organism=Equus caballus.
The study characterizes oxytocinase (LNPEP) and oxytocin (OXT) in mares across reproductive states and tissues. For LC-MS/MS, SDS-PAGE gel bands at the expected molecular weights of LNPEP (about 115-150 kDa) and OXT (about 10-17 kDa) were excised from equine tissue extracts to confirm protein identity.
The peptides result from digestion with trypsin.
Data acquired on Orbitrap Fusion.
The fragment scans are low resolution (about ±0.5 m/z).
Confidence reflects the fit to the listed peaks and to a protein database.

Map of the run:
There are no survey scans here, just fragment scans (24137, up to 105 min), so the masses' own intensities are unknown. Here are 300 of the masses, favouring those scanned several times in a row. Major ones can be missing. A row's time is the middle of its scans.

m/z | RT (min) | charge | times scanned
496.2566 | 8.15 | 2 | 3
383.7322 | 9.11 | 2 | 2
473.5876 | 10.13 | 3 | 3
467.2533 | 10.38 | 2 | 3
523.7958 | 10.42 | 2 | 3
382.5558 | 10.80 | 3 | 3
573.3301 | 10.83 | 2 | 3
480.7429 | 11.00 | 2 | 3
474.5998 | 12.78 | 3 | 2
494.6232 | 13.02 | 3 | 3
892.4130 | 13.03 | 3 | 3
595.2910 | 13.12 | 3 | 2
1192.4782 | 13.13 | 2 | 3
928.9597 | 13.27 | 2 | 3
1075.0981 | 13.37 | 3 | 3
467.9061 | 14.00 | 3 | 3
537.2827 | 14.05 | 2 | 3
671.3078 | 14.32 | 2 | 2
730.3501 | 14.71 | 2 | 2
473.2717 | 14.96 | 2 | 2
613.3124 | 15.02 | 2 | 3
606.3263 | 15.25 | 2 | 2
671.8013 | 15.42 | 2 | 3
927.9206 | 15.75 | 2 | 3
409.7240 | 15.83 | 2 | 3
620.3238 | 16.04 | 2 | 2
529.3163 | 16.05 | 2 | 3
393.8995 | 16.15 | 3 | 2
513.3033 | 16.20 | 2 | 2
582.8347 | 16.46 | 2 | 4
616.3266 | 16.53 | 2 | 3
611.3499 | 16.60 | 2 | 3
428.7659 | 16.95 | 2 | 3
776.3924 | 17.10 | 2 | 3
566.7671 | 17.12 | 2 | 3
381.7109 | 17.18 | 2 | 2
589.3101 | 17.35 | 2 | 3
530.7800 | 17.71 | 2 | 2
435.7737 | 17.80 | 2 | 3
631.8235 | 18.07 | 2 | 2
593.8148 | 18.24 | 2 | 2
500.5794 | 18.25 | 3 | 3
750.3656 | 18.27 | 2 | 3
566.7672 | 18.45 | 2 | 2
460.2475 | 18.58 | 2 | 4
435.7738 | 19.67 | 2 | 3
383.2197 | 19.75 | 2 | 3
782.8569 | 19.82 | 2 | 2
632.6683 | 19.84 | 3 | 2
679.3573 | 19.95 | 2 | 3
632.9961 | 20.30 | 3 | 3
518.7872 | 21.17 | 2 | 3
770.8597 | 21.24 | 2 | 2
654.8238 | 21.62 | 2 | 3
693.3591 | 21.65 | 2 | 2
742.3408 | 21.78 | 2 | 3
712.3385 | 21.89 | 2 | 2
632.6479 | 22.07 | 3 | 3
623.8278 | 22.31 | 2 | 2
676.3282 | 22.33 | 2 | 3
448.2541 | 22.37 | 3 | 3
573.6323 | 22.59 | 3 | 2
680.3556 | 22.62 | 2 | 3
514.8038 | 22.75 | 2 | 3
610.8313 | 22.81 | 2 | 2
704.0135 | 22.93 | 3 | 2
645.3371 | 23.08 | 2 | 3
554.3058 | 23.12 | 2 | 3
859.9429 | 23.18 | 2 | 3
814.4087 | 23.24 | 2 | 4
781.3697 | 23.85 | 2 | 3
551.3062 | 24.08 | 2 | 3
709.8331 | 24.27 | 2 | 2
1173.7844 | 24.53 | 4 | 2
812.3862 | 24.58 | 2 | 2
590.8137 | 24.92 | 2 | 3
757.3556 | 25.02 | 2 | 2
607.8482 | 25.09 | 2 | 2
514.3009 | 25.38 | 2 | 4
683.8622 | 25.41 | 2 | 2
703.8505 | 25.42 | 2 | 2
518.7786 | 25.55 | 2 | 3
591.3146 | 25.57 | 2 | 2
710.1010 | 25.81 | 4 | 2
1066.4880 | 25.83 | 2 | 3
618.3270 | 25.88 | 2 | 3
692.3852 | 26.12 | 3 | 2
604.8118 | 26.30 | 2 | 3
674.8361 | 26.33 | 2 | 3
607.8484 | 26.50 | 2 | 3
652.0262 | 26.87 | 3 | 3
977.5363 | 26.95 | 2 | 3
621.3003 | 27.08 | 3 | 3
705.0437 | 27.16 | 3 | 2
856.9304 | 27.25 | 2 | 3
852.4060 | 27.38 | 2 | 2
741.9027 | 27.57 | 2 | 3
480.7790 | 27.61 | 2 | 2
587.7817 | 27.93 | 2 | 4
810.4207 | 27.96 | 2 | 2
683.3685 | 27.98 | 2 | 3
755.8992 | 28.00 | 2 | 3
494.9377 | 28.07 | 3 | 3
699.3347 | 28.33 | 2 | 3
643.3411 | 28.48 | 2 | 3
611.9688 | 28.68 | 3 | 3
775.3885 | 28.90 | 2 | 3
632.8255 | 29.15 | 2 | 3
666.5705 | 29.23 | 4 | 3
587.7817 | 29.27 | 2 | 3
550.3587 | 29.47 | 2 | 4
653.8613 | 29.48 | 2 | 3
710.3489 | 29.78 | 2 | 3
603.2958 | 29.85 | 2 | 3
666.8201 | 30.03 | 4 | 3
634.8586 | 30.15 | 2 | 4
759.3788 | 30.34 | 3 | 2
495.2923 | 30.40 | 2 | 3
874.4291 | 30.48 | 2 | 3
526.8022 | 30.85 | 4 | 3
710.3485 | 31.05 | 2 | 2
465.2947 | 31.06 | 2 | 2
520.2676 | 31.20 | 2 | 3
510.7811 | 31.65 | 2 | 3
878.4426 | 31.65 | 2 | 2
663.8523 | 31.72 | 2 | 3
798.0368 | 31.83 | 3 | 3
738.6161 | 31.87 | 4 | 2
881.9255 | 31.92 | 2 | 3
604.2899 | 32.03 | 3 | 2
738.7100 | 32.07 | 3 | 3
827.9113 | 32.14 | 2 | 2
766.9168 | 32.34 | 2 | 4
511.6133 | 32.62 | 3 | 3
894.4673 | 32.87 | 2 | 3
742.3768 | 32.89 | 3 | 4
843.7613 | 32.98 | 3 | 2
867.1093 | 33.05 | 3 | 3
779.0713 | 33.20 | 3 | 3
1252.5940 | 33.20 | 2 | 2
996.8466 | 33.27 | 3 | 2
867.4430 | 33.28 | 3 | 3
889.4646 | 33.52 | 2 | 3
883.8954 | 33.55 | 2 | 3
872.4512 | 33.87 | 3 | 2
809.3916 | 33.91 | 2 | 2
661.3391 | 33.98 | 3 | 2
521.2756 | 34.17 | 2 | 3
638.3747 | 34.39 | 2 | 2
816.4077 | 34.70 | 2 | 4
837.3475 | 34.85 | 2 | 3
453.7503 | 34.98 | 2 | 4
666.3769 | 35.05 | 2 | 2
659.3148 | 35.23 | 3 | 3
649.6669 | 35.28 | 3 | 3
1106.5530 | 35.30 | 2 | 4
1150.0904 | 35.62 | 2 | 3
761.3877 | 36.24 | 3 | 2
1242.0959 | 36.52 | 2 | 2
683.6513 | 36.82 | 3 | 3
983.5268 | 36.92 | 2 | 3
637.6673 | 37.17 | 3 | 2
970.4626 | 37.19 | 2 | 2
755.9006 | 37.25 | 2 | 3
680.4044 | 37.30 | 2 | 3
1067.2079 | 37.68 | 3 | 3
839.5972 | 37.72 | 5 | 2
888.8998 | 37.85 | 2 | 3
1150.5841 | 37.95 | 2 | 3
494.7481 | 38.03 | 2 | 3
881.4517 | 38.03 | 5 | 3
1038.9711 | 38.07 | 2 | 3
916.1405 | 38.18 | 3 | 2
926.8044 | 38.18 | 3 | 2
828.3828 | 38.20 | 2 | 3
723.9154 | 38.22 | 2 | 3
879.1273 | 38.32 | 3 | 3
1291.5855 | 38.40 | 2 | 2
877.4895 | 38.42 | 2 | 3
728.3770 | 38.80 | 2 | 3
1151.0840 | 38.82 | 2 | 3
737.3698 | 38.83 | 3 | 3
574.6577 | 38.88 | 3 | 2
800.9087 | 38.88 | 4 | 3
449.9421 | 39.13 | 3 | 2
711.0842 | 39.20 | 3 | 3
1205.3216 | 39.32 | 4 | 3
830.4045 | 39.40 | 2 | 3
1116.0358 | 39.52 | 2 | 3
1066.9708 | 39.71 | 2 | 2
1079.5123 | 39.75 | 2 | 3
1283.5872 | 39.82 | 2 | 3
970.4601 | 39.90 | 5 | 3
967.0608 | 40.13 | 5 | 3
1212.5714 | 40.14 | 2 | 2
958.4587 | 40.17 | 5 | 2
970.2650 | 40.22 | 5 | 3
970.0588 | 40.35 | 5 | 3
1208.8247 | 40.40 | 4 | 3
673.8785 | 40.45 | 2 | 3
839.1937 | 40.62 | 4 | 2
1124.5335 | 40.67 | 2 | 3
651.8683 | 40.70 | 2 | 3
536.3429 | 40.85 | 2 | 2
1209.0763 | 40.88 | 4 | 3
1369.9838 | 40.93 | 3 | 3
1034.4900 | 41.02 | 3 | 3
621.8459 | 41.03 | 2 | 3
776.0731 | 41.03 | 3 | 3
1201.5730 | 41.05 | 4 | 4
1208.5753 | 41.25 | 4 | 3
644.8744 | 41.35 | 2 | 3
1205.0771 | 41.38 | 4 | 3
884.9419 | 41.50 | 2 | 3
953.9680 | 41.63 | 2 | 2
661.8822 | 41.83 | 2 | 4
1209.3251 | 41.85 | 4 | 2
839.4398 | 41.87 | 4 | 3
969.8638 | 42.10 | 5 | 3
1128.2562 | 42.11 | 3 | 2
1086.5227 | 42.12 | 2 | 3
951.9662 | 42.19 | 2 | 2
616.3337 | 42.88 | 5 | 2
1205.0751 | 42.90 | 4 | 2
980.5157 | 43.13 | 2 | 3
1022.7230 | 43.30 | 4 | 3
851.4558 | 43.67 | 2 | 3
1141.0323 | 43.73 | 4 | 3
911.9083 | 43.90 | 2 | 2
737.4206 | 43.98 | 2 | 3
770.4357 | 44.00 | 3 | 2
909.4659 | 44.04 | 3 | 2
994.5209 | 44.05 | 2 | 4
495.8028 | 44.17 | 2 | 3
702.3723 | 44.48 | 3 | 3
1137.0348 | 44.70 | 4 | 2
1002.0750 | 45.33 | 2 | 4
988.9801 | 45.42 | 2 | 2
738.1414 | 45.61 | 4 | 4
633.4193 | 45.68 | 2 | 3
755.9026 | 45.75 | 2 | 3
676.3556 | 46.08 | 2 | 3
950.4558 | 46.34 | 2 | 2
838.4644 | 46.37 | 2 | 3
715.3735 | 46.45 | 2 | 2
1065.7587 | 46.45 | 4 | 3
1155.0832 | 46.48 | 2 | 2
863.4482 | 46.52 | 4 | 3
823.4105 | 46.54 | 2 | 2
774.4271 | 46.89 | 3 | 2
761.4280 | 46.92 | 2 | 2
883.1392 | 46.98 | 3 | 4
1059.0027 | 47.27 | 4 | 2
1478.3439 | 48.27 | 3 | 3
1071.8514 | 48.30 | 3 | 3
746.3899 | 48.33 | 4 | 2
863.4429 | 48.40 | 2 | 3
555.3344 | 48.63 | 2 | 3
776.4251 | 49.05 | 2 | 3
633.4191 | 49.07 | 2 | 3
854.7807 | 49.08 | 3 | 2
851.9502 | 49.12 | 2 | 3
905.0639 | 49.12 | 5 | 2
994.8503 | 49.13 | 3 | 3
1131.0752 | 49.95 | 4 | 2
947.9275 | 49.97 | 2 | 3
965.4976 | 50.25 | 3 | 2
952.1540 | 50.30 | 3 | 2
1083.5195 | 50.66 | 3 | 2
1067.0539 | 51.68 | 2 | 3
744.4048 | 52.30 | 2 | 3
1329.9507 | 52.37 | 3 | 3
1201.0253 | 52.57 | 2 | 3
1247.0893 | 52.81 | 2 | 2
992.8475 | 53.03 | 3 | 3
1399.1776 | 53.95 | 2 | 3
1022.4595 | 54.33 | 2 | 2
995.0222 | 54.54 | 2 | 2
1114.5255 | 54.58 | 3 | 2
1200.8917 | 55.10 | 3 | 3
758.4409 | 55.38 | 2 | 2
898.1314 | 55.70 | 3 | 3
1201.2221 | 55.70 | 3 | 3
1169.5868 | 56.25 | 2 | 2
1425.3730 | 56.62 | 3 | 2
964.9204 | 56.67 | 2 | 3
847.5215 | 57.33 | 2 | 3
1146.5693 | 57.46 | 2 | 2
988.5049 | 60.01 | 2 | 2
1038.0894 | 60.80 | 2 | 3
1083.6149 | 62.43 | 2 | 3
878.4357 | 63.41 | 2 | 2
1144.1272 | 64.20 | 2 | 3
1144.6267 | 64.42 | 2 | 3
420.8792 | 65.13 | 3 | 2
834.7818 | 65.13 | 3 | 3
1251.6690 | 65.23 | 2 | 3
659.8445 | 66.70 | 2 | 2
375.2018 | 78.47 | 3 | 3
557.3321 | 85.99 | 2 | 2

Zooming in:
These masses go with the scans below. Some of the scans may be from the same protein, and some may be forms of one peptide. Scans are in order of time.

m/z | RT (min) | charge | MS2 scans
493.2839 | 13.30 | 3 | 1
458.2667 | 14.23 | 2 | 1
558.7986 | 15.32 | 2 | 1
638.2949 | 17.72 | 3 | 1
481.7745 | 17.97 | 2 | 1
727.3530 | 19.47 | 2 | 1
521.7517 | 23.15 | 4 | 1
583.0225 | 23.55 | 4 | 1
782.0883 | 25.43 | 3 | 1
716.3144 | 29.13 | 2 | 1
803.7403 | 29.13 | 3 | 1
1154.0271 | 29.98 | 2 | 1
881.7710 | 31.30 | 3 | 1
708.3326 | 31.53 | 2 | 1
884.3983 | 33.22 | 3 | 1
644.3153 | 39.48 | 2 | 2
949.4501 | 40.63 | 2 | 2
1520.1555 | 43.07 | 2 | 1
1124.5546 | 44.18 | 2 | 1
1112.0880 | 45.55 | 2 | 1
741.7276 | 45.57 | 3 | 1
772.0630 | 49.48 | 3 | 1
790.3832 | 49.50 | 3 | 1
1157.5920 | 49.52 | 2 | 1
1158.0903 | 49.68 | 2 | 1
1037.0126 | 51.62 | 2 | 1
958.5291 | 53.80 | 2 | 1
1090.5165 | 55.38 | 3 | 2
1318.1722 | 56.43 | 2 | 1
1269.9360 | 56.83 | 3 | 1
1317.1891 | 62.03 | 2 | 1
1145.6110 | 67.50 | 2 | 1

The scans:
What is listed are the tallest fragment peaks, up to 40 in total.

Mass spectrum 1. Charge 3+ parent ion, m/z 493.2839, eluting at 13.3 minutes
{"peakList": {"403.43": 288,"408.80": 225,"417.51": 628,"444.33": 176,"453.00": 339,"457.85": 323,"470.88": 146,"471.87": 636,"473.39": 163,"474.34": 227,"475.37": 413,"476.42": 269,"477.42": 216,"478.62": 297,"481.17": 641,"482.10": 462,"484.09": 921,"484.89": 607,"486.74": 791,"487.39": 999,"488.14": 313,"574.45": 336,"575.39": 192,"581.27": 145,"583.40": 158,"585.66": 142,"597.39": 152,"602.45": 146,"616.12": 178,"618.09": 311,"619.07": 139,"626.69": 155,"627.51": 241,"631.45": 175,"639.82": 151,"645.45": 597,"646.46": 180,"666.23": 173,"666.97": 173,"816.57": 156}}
Suggested sequence: KPPPEGNIATQVVK
P(correct): 0.90
Protein: Solute carrier family 15 member 2 (SLC15A2, A0A9L0R5Z9)
Assignments:
487.39 → parent-H2O^3
417.51 → b8^2
645.45 → y6
453.00 → b9^2
574.45 → y5
646.46 → y6 iso1
473.39 → y4

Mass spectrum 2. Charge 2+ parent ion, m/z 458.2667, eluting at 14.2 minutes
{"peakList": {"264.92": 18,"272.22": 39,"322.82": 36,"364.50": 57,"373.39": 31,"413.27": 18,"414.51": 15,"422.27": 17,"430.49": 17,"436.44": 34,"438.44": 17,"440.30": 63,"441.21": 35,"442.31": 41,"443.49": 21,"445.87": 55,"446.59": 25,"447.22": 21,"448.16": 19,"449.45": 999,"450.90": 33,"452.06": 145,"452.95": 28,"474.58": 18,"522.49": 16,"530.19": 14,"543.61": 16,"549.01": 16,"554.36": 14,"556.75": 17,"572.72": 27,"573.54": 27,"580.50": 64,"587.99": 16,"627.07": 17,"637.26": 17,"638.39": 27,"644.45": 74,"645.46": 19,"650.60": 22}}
Suggested sequence: not identified

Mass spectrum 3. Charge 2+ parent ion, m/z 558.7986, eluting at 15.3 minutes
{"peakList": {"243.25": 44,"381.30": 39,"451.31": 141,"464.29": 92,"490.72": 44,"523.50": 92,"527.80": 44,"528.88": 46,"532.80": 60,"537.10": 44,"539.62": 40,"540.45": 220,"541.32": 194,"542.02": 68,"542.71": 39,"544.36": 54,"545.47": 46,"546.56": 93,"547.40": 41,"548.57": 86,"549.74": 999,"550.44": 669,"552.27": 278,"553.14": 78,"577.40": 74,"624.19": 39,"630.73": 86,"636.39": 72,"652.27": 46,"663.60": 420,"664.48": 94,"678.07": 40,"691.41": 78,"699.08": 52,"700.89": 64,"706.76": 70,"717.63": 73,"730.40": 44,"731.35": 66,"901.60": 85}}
Suggested sequence: QSPINIDTTK
P(correct): 0.90
Protein: Carbonic anhydrase 4 (CA4, A0A3Q2I8M1)
Assignments:
549.74 → parent-H2O^2
540.45 → b5
451.31 → y8^2
464.29 → y4
901.60 → y8
691.41 → y6
577.40 → y5
636.39 → b6-NH3

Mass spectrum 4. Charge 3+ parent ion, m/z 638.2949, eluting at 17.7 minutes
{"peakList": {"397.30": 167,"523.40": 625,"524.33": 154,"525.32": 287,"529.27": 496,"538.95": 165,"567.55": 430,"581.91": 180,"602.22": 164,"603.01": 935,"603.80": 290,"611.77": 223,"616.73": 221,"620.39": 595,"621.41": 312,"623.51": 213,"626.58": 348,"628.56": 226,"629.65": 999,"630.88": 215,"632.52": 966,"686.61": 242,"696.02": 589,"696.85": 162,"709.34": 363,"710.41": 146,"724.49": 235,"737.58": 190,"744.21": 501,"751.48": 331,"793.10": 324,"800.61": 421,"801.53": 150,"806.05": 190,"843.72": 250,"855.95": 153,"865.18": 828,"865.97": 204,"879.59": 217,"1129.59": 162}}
Suggested sequence: ALELDSSC(+57.02)KEAADGYQR
P(correct): 0.99
Protein: Stress-induced-phosphoprotein 1 (STIP1, F7E1X2)
Assignments:
629.65 → b6 or b12-H2O^2
632.52 → parent-H2O^3
603.01 → b11^2
865.18 → y15^2
523.40 → y4
696.02 → b13^2
744.21 → y13^2
567.55 → b10^2
800.61 → y14^2
709.34 → y6
686.61 → y12^2
724.49 → b14^2
806.05 → b15^2
855.95 → y15-H2O^2
710.41 → y6 iso1

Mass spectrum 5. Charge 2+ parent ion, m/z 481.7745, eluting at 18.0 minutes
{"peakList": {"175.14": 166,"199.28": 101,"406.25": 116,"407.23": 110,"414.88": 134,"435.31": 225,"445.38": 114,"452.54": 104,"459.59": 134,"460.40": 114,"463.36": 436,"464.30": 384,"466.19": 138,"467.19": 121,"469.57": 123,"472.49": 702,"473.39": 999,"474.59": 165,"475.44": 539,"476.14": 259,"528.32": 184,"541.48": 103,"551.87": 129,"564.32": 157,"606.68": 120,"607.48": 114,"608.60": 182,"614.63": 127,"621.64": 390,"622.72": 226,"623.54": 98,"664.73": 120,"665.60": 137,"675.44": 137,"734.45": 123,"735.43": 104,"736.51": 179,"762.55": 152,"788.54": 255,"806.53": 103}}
Suggested sequence: RLEEFLR
P(correct): 0.95
Protein: hyaluronoglucosaminidase (CEMIP2, F6Z4U0)
Assignments:
472.49 → parent-H2O^2
788.54 → b6
435.31 → y3
528.32 → b4
175.14 → y1
564.32 → y4
675.44 → b5
806.53 → y6

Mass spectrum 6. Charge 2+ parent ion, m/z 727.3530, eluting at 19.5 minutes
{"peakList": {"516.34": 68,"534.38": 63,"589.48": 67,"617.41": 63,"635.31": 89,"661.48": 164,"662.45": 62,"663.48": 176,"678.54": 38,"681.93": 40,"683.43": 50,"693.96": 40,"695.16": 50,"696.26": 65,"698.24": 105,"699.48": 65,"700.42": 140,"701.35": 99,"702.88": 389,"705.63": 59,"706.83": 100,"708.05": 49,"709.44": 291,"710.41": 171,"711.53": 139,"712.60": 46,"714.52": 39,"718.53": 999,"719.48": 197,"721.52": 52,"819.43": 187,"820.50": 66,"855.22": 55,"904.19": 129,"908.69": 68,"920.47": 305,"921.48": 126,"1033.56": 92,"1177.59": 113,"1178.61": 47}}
Suggested sequence: YLGSLTTPGC(+57.02)QEK
P(correct): 0.99
Protein: Carbonic anhydrase 4 (CA4, A0A3Q2I8M1)
Assignments:
718.53 → parent-H2O^2
920.47 → y8
819.43 → y7
700.42 → y6-H2O
921.48 → y8 iso1
1177.59 → y11
1033.56 → y9
635.31 → b6
516.34 → b5-H2O
589.48 → y11^2
820.50 → y7 iso1
534.38 → b5
617.41 → b6-H2O
1178.61 → b11

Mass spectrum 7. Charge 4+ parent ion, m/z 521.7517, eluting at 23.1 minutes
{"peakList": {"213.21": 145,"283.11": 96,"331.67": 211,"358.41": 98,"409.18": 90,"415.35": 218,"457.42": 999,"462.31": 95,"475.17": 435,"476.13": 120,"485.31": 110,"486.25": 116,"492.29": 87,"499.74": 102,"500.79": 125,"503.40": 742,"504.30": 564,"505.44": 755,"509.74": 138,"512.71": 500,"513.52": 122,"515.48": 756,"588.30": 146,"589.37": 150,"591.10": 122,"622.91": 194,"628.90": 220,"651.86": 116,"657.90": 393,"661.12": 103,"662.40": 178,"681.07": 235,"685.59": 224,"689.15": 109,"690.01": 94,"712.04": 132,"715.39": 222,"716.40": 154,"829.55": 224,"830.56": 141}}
Suggested sequence: none found

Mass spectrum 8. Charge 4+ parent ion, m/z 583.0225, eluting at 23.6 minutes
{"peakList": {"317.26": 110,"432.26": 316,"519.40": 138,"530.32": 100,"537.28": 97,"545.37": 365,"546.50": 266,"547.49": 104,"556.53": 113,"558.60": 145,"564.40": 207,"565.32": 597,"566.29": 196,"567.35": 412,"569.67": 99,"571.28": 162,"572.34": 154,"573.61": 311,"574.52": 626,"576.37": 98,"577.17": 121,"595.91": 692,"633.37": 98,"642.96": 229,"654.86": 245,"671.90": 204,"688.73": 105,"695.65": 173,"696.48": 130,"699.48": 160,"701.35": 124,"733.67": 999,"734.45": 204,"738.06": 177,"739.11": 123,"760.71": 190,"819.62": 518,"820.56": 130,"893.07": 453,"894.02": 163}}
Suggested sequence: LDNC(+57.02)HSTPIHVAEYM(+15.99)LDAAR
P(correct): 0.98
Protein: Glycogen debranching enzyme (AGL, A8BQB4)
Assignments:
595.91 → b15^3
819.62 → b14^2
893.07 → b15^2
545.37 → y5
432.26 → y4
671.90 → b17^3
738.06 → b13^2
317.26 → y3

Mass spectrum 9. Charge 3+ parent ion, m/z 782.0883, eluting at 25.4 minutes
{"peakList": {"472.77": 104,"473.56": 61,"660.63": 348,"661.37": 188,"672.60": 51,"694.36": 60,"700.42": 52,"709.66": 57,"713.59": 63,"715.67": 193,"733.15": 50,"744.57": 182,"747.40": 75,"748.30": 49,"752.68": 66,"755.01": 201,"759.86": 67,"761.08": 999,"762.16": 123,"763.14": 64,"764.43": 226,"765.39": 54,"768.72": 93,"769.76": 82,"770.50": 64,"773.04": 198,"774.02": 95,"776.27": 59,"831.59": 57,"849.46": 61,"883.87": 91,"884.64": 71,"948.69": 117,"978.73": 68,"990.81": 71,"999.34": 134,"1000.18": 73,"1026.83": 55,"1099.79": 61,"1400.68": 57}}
Suggested sequence: LSM(+15.99)TENVRPLQDLGQRPVFK
P(correct): 0.90
Protein: Carbonic anhydrase 4 (CA4, A0A3Q2I8M1)
Assignments:
660.63 → y17-H2O^3
715.67 → y18^3
744.57 → y19^3
999.34 → y17^2
948.69 → y16^2
472.77 → y8^2
768.72 → y13-H2O^2
883.87 → y15^2
1099.79 → b19^2
776.27 → parent-H2O^3
831.59 → y7
1400.68 → b12

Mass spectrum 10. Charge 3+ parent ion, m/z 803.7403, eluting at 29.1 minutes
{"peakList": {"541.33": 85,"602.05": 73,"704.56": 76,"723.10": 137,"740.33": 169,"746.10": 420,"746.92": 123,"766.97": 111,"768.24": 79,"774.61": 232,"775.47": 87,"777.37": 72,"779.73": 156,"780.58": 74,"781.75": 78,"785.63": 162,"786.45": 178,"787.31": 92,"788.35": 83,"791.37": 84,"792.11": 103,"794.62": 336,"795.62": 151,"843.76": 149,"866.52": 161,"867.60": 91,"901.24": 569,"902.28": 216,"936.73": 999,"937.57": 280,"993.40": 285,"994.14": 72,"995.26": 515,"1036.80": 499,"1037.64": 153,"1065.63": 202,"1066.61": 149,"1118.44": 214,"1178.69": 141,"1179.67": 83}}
Suggested sequence: SSYSLADQLELNPDFSRPNKK
P(correct): 0.90
Protein: Glycogen debranching enzyme (AGL, A8BQB4)
Assignments:
936.73 → y16^2
901.24 → y15^2
1036.80 → y18^2
746.10 → y19^3
993.40 → y17^2
1118.44 → y19^2
779.73 → y13^2
843.76 → y14^2
723.10 → y12^2
602.05 → y10^2

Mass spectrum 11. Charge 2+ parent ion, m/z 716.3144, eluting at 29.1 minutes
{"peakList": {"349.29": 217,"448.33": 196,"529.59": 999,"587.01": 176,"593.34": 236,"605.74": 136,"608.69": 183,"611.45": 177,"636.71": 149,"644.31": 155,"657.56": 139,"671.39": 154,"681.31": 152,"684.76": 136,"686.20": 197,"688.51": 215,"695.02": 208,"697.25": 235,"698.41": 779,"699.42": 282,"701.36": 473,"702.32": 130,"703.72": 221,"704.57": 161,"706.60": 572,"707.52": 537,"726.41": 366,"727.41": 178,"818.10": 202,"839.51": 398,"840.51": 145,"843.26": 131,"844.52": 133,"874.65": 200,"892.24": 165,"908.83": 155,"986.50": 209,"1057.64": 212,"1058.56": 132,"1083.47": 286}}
Suggested sequence: SGDWM(+15.99)IDYVSSR
P(correct): 0.99
Protein: Glycogen debranching enzyme (AGL, A8BQB4)
Assignments:
839.51 → y7
726.41 → y6
1083.47 → b9
593.34 → b5 or y5-H2O
349.29 → y3
986.50 → y8
448.33 → y4
727.41 → y6 iso1
611.45 → y5
587.01 → y9^2
644.31 → y10^2
840.51 → y7 iso1

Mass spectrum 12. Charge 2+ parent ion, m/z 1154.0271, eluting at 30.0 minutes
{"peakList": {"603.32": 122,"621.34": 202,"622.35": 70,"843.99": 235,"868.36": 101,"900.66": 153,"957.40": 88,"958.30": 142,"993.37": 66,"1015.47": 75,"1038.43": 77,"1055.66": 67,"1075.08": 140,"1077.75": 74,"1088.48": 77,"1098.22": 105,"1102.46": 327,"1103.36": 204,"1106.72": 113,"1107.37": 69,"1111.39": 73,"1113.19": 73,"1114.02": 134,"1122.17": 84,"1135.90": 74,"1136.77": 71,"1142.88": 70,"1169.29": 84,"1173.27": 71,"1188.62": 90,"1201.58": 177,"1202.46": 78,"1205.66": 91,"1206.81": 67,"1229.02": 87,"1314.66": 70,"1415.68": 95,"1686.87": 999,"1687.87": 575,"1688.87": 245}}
Suggested sequence: SAYDALPSSTIVSM(+15.99)ASC(+57.02)ASGSTK
P(correct): 0.90
Protein: Glycogen debranching enzyme (AGL, A8BQB4)
Assignments:
1686.87 → y17
1687.87 → y17 iso1
1102.46 → y11
843.99 → y17^2
1103.36 → y11 iso1
621.34 → b6
1201.58 → y12
900.66 → y18^2
1075.08 → y21^2
603.32 → b6-H2O
1106.72 → b11
868.36 → y9
1415.68 → y14
1205.66 → b12
1188.62 → b12-NH3
1202.46 → y12 iso1
1088.48 → b11-H2O
1015.47 → y10
622.35 → b6 iso1
1314.66 → y13
1206.81 → b12 iso1

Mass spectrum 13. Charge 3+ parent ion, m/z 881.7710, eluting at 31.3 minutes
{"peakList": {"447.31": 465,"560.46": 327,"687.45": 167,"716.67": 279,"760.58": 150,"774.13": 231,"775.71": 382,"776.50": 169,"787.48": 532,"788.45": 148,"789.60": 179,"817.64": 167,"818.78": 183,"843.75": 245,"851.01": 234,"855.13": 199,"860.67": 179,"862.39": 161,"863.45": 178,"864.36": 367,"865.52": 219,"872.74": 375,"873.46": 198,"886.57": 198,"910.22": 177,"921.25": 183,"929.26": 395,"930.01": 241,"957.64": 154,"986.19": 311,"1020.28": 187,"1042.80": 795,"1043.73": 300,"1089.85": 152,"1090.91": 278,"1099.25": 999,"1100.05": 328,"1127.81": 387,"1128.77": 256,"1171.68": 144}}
Suggested sequence: ISGVALHDQGQYEC(+57.02)QAVNIIGSQR
P(correct): 0.90
Protein: Lactoperoxidase (PXDN, A0A9L0TF86)
Assignments:
1099.25 → b20^2
1042.80 → b19^2
787.48 → y7
447.31 → y4
929.26 → b17^2
1127.81 → b21^2
560.46 → y5
986.19 → b18^2
886.57 → y8
862.39 → y15^2
957.64 → y9
760.58 → y13-H2O^2
788.45 → y7 iso1

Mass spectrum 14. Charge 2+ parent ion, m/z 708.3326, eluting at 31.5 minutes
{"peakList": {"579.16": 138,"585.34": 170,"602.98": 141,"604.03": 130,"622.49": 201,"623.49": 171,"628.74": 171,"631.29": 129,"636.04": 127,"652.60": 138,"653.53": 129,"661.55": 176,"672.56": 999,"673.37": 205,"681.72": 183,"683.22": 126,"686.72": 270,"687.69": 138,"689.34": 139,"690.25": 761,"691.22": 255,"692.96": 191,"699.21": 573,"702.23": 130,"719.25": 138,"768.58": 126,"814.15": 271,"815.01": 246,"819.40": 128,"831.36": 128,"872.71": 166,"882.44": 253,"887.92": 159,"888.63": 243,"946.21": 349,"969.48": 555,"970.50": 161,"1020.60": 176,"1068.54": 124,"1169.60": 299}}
Suggested sequence: FVTVSYDEWNR
P(correct): 0.99
Protein: Glycogen debranching enzyme (AGL, A8BQB4)
Assignments:
699.21 → parent-H2O^2
969.48 → y7
1169.60 → y9
882.44 → y6
585.34 → y9^2
970.50 → y7 iso1
719.25 → y5
1068.54 → y8

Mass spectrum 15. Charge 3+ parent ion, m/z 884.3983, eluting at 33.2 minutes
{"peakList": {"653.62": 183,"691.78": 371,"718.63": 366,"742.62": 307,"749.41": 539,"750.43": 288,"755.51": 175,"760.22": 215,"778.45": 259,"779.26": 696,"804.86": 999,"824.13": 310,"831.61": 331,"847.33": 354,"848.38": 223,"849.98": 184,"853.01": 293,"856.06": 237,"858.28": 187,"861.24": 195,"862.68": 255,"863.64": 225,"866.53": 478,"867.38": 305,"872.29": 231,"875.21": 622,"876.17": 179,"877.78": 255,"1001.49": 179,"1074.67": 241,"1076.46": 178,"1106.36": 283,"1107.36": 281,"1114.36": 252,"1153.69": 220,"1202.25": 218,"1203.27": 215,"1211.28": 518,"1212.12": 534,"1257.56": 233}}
Suggested sequence: TQDGTC(+57.02)NNLQHPM(+15.99)WGASLTAFER selected as M+1
P(correct): 0.40
Runners-up: something unlisted [0.60]
Protein: Lactoperoxidase (PXDN, A0A9L0TF86), if the peptide is right
Assignments:
1211.28 → y21^2
691.78 → y12^2
824.13 → y14^2
1114.36 → b10-H2O
1074.67 → y18^2
1153.69 → y20^2
760.22 → b7-NH3 or y13^2

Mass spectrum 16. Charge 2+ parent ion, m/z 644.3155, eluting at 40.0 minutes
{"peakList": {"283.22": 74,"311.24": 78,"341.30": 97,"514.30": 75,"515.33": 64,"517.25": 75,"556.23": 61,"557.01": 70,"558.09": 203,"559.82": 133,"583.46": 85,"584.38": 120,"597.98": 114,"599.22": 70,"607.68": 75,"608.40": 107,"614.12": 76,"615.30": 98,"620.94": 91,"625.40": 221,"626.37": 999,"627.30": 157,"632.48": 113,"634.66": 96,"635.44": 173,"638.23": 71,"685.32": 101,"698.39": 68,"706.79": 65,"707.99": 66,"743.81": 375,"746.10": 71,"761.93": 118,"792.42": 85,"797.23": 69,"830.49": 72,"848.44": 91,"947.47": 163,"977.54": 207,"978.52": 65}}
Suggested sequence: YFFGWM(+15.99)VPPK
P(correct): 0.90
Protein: Delta(24)-sterol reductase (DHCR24, A0A9L0SHN5)
Assignments:
977.54 → y8
635.44 → parent-H2O^2
947.47 → b7
341.30 → y3
848.44 → b6
311.24 → b2
283.22 → a2
978.52 → y8 iso1
515.33 → b4

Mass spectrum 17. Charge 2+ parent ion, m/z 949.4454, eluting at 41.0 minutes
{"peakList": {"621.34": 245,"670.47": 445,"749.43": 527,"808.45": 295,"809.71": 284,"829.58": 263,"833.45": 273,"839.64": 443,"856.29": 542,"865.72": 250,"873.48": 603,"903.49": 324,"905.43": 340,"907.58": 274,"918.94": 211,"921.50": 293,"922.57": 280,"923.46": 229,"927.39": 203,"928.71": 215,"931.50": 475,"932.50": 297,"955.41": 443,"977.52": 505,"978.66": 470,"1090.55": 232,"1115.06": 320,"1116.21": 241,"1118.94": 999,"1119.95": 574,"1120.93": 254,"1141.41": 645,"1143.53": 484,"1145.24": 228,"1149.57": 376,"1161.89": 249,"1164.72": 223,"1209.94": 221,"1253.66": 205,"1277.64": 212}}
Suggested sequence: GDETELYIDIGAYGEPR
P(correct): 0.90
Protein: Delta(24)-sterol reductase (DHCR24, A0A9L0SHN5)
Assignments:
749.43 → y7
977.52 → y9
1149.57 → b10
903.49 → b8-H2O
808.45 → b7
921.50 → b8
621.34 → y5
1090.55 → y10
1277.64 → b12
1253.66 → y11

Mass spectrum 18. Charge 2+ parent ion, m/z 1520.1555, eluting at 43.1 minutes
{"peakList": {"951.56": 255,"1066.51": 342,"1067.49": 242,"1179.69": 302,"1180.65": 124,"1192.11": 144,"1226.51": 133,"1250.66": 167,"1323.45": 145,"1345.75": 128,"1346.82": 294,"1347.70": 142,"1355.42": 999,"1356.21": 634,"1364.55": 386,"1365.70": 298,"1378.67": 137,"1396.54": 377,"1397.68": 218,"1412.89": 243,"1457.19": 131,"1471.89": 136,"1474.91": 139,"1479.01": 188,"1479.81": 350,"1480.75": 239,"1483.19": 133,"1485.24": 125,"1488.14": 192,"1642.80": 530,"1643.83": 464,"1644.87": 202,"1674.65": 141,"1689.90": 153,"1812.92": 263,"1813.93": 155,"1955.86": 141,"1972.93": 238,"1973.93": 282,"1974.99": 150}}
Suggested sequence: TLDPDDM(+15.99)VYC(+57.02)GIYDNALDNDNYNLAK selected as M+1
P(correct): 0.80
Runners-up: TLDP(+15.99)DDMVYC(+57.02)GIYDNALDNDNYNLAK selected as M+1 [0.10]
Protein: Glycogen debranching enzyme (AGL, A8BQB4)
Assignments under the best match:
1355.42 → y23^2
1642.80 → y14
1643.83 → y14 iso1
1364.55 → y12
1396.54 → b12
1479.81 → y13
1066.51 → y9 or b9
1179.69 → y10
1365.70 → y12 iso1
1812.92 → y16
951.56 → y8
1412.89 → y24^2
1480.75 → y13 iso1
1972.93 → y17 or b17
1397.68 → b12 iso1
1250.66 → y11
1813.93 → y16 iso1
1955.86 → b17-NH3
1674.65 → b14
1378.67 → b12-H2O
1226.51 → b10
1180.65 → y10 iso1

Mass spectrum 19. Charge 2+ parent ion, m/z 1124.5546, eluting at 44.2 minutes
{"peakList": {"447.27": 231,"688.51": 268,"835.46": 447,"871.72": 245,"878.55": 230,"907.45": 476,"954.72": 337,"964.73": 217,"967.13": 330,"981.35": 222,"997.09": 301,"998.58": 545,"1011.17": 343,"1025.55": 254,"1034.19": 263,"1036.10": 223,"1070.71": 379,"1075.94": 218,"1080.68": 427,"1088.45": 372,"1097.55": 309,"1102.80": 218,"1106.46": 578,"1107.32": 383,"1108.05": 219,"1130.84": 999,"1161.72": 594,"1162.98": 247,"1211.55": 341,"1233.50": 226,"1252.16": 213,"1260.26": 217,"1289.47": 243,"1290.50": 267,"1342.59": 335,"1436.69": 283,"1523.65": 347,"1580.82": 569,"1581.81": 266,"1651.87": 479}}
Suggested sequence: LNLQQAGSFQYYFLQGNEK
P(correct): 0.99
Protein: Glycogen debranching enzyme (AGL, A8BQB4)
Assignments:
1161.72 → y9
1580.82 → y13
998.58 → y8
1651.87 → y14
835.46 → y7
1523.65 → y12
1011.17 → y17^2
954.72 → y16^2
1436.69 → y11
688.51 → y6
1581.81 → y13 iso1
1289.47 → y10
447.27 → y4
1233.50 → b11-NH3

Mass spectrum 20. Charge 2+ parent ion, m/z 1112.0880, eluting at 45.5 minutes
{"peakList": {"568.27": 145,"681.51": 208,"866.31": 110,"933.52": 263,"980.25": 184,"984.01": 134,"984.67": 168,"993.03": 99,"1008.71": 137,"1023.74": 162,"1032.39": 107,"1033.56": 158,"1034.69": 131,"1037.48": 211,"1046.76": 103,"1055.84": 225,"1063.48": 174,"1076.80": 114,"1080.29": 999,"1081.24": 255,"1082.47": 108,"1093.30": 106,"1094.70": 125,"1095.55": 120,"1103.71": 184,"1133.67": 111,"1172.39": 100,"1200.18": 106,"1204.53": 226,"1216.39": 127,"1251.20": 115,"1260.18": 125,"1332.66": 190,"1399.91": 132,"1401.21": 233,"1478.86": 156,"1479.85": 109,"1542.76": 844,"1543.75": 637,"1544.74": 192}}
Suggested sequence: IPGSVNIPLAEVSEALQM(+15.99)NPK
P(correct): 0.90
Protein: Sulfurtransferase (TSTD3, F6XRG6)
Assignments:
1542.76 → y14
1543.75 → y14 iso1
1055.84 → y20^2
681.51 → b7
1332.66 → y12
1033.56 → y9
568.27 → b6
1034.69 → y9 iso1

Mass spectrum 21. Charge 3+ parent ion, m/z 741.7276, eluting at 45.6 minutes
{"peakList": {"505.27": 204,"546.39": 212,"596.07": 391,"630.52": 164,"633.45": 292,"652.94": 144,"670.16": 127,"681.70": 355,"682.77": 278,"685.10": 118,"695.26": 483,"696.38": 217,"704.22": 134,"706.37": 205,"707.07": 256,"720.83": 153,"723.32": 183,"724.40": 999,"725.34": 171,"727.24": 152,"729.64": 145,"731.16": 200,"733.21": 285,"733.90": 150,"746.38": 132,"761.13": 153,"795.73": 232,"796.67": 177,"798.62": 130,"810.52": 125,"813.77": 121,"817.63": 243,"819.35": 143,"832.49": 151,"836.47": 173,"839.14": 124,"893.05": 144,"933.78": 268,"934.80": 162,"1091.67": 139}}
Suggested sequence: IPGSVNIPLAEVSEALQM(+15.99)NPK
P(correct): 0.90
Protein: Sulfurtransferase (TSTD3, F6XRG6)
Assignments:
695.26 → b14-H2O^2
596.07 → b12^2
681.70 → b7
633.45 → y5
933.78 → b18^2
817.63 → y7
546.39 → b11^2
505.27 → y4
1091.67 → b11
704.22 → b14^2
746.38 → y6

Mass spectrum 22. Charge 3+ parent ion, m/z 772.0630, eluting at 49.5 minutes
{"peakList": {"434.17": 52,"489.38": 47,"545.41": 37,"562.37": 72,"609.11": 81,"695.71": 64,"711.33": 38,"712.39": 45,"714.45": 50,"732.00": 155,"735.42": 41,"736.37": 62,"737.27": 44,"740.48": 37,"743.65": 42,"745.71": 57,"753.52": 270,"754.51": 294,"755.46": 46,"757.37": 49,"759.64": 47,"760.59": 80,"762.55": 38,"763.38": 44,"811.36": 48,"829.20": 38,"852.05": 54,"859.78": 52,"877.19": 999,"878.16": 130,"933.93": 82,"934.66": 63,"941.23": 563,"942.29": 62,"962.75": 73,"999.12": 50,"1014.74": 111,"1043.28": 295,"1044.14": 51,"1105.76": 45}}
Suggested sequence: NDGFQPLVEVLSEIPKPEM(+15.99)R
P(correct): 0.60
Runners-up: something unlisted [0.40]
Protein: Carbonic anhydrase 4 (CA4, A0A3Q2I8M1), if the peptide is right
Assignments:
877.19 → y15^2
941.23 → y16^2
1043.28 → y18^2
754.51 → b7-H2O
1014.74 → y17^2
562.37 → b5

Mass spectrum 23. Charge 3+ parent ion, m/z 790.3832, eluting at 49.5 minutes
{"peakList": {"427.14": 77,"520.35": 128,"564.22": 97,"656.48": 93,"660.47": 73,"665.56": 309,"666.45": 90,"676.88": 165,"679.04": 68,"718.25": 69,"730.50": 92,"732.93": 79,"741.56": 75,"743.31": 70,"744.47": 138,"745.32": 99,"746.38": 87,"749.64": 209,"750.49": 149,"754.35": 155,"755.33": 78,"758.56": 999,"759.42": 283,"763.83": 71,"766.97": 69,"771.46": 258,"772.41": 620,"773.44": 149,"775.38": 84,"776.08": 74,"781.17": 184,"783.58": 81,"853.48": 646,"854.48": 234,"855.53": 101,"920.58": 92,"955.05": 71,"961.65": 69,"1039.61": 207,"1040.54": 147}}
Suggested sequence: GFNYHQGPEWLWPTGYFLR selected as M+1
P(correct): 0.50
Runners-up: something unlisted [0.50]
Protein: Glycogen debranching enzyme (AGL, A8BQB4), if the peptide is right
Assignments:
758.56 → b12^2
853.48 → y7
665.56 → b11^2
854.48 → y7 iso1
1039.61 → y8
1040.54 → y8 iso1
520.35 → y8^2
656.48 → b11-H2O^2
427.14 → y7^2

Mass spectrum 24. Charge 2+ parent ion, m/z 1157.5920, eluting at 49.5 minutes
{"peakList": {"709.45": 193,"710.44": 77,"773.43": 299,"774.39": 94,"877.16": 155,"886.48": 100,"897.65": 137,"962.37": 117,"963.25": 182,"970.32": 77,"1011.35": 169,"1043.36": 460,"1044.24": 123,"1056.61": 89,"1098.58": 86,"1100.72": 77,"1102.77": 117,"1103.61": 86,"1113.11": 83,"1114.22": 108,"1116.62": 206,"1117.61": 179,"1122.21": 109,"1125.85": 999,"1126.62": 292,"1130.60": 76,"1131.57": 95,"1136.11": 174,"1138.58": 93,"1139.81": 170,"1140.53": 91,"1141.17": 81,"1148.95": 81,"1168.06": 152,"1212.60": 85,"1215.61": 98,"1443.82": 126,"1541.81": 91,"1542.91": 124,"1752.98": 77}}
Suggested sequence: NDGFQPLVEVLSEIPKPEM(+15.99)R
P(correct): 0.90
Protein: Carbonic anhydrase 4 (CA4, A0A3Q2I8M1)
Assignments:
1043.36 → y18^2
773.43 → y6
877.16 → y15^2
1443.82 → y12
1542.91 → y13
1102.77 → y9
886.48 → y7
1215.61 → y10
774.39 → y6 iso1
1541.81 → b14
1103.61 → y9 iso1
1212.60 → b11
1148.95 → parent-H2O^2
1100.72 → y19^2
1752.98 → y15

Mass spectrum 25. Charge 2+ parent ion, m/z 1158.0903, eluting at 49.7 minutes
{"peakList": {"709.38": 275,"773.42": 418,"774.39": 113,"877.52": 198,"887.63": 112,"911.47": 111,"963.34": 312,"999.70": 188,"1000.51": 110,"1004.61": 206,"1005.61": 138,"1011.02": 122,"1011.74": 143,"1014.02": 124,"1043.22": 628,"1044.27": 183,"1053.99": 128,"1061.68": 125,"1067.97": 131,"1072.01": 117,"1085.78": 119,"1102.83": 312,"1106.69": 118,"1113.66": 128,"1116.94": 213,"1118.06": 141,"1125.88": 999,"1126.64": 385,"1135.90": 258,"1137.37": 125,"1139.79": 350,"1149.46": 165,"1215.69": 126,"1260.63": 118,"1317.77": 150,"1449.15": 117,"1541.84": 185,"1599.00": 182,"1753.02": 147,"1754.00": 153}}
Suggested sequence: NDGFQPLVEVLSEIPKPEM(+15.99)R selected as M+1
P(correct): 0.65
Runners-up: NDGFQPLVEVLSEIP(+15.99)KPEMR selected as M+1 [0.10]; NDGFQPLVEVLSEIPKP(+15.99)EMR selected as M+1 [0.10]
Protein: Carbonic anhydrase 4 (CA4, A0A3Q2I8M1)
Assignments under the best match:
1043.22 → y18^2
773.42 → y6
1102.83 → y9
1541.84 → b14
1149.46 → parent-NH3^2
1754.00 → y15 iso1
1753.02 → y15
1215.69 → y10
774.39 → y6 iso1

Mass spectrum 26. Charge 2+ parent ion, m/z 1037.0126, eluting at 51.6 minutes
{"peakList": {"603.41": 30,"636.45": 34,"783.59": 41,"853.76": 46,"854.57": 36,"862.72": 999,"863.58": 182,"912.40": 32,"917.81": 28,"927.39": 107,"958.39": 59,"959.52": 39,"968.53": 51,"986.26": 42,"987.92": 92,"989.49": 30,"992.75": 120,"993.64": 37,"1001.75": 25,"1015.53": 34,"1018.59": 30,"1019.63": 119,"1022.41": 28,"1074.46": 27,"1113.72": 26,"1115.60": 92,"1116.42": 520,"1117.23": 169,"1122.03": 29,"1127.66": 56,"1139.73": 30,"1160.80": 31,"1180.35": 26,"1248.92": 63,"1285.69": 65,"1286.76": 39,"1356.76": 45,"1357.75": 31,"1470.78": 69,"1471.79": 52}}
Suggested sequence: GYEPGVNAGIFNAFATAAFR
P(correct): 0.99
Protein: Lactoperoxidase (PXDN, A0A9L0TF86)
Assignments:
862.72 → y17^2
927.39 → y18^2
1115.60 → y10
1470.78 → y14
1285.69 → y12
958.39 → b10
1471.79 → y14 iso1
968.53 → y9
1356.76 → y13
783.59 → y7
1286.76 → y12 iso1
959.52 → b10 iso1
636.45 → y6
1357.75 → y13 iso1
603.41 → b6

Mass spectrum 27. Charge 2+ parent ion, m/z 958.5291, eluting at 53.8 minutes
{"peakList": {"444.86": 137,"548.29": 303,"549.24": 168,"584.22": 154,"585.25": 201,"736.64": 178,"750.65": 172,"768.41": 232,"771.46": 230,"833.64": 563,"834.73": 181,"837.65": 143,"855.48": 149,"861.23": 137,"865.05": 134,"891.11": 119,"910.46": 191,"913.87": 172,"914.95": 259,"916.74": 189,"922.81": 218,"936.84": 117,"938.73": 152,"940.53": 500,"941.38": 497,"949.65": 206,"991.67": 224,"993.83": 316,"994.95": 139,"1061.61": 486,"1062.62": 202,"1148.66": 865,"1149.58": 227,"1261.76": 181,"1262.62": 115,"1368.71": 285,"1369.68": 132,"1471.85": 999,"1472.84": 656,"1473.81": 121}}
Suggested sequence: FPSLPLLSPSLTDLPYR
P(correct): 0.90
Protein: Glycogen debranching enzyme (AGL, A8BQB4)
Assignments:
1471.85 → y13
1148.66 → y10
1472.84 → y13 iso1
1061.61 → y9
548.29 → y4
1368.71 → b13
768.41 → b7
1149.58 → y10 iso1
949.65 → parent-H2O^2
1062.62 → y9 iso1
1261.76 → y11
736.64 → y13^2
855.48 → b8
1369.68 → b13 iso1
1262.62 → y11 iso1

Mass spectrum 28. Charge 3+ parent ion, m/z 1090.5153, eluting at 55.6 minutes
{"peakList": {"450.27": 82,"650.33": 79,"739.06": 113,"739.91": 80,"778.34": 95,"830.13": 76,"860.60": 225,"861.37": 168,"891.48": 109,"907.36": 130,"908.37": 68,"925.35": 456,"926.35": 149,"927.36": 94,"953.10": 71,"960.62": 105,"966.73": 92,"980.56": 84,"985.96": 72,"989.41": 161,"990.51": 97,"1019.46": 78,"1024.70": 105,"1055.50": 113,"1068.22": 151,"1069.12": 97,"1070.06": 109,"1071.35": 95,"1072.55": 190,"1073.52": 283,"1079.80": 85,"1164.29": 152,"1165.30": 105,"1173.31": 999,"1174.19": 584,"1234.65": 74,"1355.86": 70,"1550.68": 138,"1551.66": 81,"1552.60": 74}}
Suggested sequence: M(+15.99)YPTDDSVPLSAGTVDQPLFEVIQEAM(+15.99)QR
P(correct): 0.90
Protein: Glycogen debranching enzyme (AGL, A8BQB4)
Assignments:
1173.31 → y21^2
925.35 → b8
860.60 → y14^2
989.41 → y17^2
1164.29 → y21-H2O^2
1068.22 → y19^2
926.35 → b8 iso1
1550.68 → b15
907.36 → b8-H2O
739.06 → y12^2
891.48 → y7
1024.70 → y18^2
960.62 → y16^2
990.51 → y8
778.34 → y6
450.27 → y3
1551.66 → b15 iso1
650.33 → y5
908.37 → b8-H2O iso1

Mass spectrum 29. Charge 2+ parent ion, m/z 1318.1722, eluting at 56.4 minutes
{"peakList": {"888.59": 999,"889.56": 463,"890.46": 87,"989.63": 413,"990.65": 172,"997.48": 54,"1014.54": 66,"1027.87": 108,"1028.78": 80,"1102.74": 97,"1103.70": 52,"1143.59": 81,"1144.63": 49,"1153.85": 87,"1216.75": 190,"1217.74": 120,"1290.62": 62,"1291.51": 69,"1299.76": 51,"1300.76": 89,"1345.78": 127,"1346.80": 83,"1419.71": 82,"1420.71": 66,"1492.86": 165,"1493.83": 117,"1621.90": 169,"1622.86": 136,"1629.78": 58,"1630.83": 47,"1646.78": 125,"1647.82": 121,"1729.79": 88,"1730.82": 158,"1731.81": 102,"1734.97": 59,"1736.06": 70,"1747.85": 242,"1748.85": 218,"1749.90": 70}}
Suggested sequence: GPNEFVQEIEFENLTPGSVIIFR
P(correct): 0.90
Protein: Glycogen debranching enzyme (AGL, A8BQB4)
Assignments:
888.59 → y8
889.56 → y8 iso1
989.63 → y9
1747.85 → b15
1748.85 → b15 iso1
1216.75 → y11
990.65 → y9 iso1
1621.90 → y14
1492.86 → y13
1730.82 → b15-NH3
1622.86 → y14 iso1
1345.78 → y12
1646.78 → b14
1647.82 → b14 iso1
1217.74 → y11 iso1
1493.83 → y13 iso1
1731.81 → b15-NH3 iso1
1102.74 → y10
1729.79 → b15-H2O
1346.80 → y12 iso1
1419.71 → b12
1143.59 → b10
1736.06 → y15 iso1
1420.71 → b12 iso1
1014.54 → b9
1290.62 → b11
1734.97 → y15
1629.78 → b14-NH3
997.48 → b9-NH3
1103.70 → y10 iso1
1144.63 → b10 iso1
1630.83 → b14-NH3 iso1

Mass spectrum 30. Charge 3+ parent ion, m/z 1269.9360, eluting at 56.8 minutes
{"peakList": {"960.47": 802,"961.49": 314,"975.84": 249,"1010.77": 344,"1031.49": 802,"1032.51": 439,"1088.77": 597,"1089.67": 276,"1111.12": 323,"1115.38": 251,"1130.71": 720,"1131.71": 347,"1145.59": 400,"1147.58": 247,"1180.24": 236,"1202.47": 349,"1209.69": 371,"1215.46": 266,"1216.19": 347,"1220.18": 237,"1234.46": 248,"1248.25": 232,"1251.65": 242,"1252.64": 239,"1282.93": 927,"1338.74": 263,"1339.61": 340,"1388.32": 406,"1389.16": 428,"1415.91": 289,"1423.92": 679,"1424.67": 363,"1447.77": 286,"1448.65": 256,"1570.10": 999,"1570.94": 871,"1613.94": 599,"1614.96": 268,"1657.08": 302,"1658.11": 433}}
Suggested sequence: DSYGASSPWC(+57.02)DYQLRPNFTIAM(+15.99)VVAPELFTPEK selected as M+2
P(correct): 0.70
Runners-up: DSYGASSPWC(+57.02)DYQLRPN(+0.98)FTIAM(+15.99)VVAPELFTPEK selected as M+1 [0.15]; something unlisted [0.15]
Protein: Glycogen debranching enzyme (AGL, A8BQB4)
Assignments under the best match:
1570.10 → y26^2
960.47 → y8
1031.49 → y9
1130.71 → y10
1423.92 → b25^2
1088.77 → y19^2
1032.51 → y9 iso1
1388.32 → b24^2
1145.59 → y20^2
1131.71 → y10 iso1
1010.77 → y18^2
961.49 → y8 iso1
1657.08 → y28^2
1447.77 → y13
1215.46 → b21^2
1338.74 → b23^2
1448.65 → y13 iso1
1147.58 → y30^3
1180.24 → b20^2

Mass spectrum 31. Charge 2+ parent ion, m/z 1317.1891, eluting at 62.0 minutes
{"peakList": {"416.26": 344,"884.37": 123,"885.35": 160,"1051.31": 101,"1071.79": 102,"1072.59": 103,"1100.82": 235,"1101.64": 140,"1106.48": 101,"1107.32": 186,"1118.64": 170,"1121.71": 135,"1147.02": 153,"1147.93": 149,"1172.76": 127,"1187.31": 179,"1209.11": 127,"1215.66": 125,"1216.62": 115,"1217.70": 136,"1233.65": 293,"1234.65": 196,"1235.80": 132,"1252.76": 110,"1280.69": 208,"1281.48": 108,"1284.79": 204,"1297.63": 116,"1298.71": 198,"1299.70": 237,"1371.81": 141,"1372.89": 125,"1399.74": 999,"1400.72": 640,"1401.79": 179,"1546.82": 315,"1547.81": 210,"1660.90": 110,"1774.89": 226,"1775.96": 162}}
Suggested sequence: LYGSPLNIDLFPALM(+15.99)VEDLVPGSR selected as M+1
P(correct): 0.85
Runners-up: LYGSPLNIDLFPALMVEDLVP(+15.99)GSR selected as M+1 [0.05]
Protein: Lactoperoxidase (PXDN, A0A9L0TF86)
Assignments under the best match:
1399.74 → y13
1400.72 → y13 iso1
416.26 → y4
1546.82 → y14
1233.65 → b11
1774.89 → y16
1547.81 → y14 iso1
1234.65 → b11 iso1
1401.79 → b13
1118.64 → y10
1775.96 → y16 iso1
1215.66 → b11-H2O

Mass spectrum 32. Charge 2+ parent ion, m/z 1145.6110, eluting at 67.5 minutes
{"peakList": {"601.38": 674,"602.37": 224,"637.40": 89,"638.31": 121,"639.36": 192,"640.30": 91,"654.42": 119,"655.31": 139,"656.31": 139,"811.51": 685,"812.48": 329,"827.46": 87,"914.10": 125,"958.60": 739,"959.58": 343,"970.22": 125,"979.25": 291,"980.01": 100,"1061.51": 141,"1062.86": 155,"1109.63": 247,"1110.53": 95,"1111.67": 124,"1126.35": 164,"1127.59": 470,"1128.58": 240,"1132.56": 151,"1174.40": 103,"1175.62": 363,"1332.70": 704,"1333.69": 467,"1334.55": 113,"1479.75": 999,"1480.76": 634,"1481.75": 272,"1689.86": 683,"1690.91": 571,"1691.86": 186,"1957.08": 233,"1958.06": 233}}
Suggested sequence: ALREEVESFASLFPLPGLPAF
P(correct): 0.99
Protein: Serine hydroxymethyltransferase (SHMT1, A0A9L0TGS9)
Assignments:
1479.75 → b13
958.60 → y9
1332.70 → b12
811.51 → y8
1689.86 → b15
601.38 → y6
1480.76 → b13 iso1
1690.91 → b15 iso1
1333.69 → b12 iso1
959.58 → y9 iso1
812.48 → y8 iso1
979.25 → b18^2
1958.06 → b18 iso1
1957.08 → b18
602.37 → y6 iso1
1132.56 → b10
1061.51 → b9
970.22 → b18-H2O^2
827.46 → b7

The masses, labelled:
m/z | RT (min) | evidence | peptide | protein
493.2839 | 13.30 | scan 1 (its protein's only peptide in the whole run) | KPPPEGNIATQVVK | SLC15A2 (rests on one peptide)
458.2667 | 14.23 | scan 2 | unassigned | -
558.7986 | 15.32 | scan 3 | QSPINIDTTK | CA4
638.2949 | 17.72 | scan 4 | ALELDSSC(+57.02)KEAADGYQR | STIP1
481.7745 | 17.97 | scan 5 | RLEEFLR | CEMIP2
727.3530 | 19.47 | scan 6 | YLGSLTTPGC(+57.02)QEK | CA4
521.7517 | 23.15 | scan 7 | unassigned | -
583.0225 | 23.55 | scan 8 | LDNC(+57.02)HSTPIHVAEYM(+15.99)LDAAR | AGL
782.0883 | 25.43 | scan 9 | LSM(+15.99)TENVRPLQDLGQRPVFK | CA4
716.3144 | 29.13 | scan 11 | SGDWM(+15.99)IDYVSSR | AGL
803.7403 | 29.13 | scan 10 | SSYSLADQLELNPDFSRPNKK | AGL
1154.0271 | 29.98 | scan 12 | SAYDALPSSTIVSM(+15.99)ASC(+57.02)ASGSTK | AGL
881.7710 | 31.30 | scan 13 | ISGVALHDQGQYEC(+57.02)QAVNIIGSQR | PXDN
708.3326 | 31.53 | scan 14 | FVTVSYDEWNR | AGL
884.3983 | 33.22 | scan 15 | TQDGTC(+57.02)NNLQHPM(+15.99)WGASLTAFER selected as M+1 (only a guess) | PXDN, if the peptide is right
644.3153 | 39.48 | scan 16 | YFFGWM(+15.99)VPPK | DHCR24
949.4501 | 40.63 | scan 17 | GDETELYIDIGAYGEPR | DHCR24
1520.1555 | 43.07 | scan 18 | TLDPDDM(+15.99)VYC(+57.02)GIYDNALDNDNYNLAK selected as M+1 (site uncertain) | AGL
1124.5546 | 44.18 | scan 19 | LNLQQAGSFQYYFLQGNEK | AGL
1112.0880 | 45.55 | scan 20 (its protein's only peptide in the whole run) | IPGSVNIPLAEVSEALQM(+15.99)NPK | TSTD3 (rests on one peptide)
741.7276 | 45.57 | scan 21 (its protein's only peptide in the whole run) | IPGSVNIPLAEVSEALQM(+15.99)NPK | TSTD3 (rests on one peptide)
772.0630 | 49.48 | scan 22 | NDGFQPLVEVLSEIPKPEM(+15.99)R (uncertain) | CA4, if the peptide is right
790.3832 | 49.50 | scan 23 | GFNYHQGPEWLWPTGYFLR selected as M+1 (only a guess) | AGL, if the peptide is right
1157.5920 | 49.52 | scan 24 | NDGFQPLVEVLSEIPKPEM(+15.99)R | CA4
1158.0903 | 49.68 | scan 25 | NDGFQPLVEVLSEIPKPEM(+15.99)R selected as M+1 (site uncertain) | CA4
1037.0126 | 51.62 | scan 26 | GYEPGVNAGIFNAFATAAFR | PXDN
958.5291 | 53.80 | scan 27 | FPSLPLLSPSLTDLPYR | AGL
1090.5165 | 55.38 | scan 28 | M(+15.99)YPTDDSVPLSAGTVDQPLFEVIQEAM(+15.99)QR | AGL
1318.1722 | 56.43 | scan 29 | GPNEFVQEIEFENLTPGSVIIFR | AGL
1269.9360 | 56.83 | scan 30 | DSYGASSPWC(+57.02)DYQLRPNFTIAM(+15.99)VVAPELFTPEK selected as M+2 (uncertain) | AGL
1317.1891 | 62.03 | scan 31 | LYGSPLNIDLFPALM(+15.99)VEDLVPGSR selected as M+1 (site uncertain) | PXDN
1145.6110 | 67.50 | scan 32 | ALREEVESFASLFPLPGLPAF | SHMT1

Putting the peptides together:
- Scans 3, 6, 9, 24 and 25: 4 peptides of Carbonic anhydrase 4 (CA4, A0A3Q2I8M1). These scans cover residues 69-78, 193-212, 237-249 and 281-300 of its 329 residues. Scan 22 may belong here too.
- Scans 8, 10, 11, 12, 14, 18, 19, 27, 28, 29 and 30: 11 peptides of Glycogen debranching enzyme (AGL, A8BQB4). These scans cover residues 83-101, 171-191, 526-545, 637-659, 828-850, 963-974, 1054-1070, 1183-1211, 1320-1330, 1365-1397 and 1417-1442 of its 1533 residues. Scan 23 may belong here too.
- Scans 13, 26 and 31: 3 peptides of Lactoperoxidase (PXDN, A0A9L0TF86). These scans cover residues 540-563, 1103-1122 and 1255-1278 of its 1530 residues. Scan 15 may belong here too.
- Scans 16 and 17: 2 peptides of Delta(24)-sterol reductase (DHCR24, A0A9L0SHN5). These scans cover residues 353-362 and 498-514 of its 586 residues.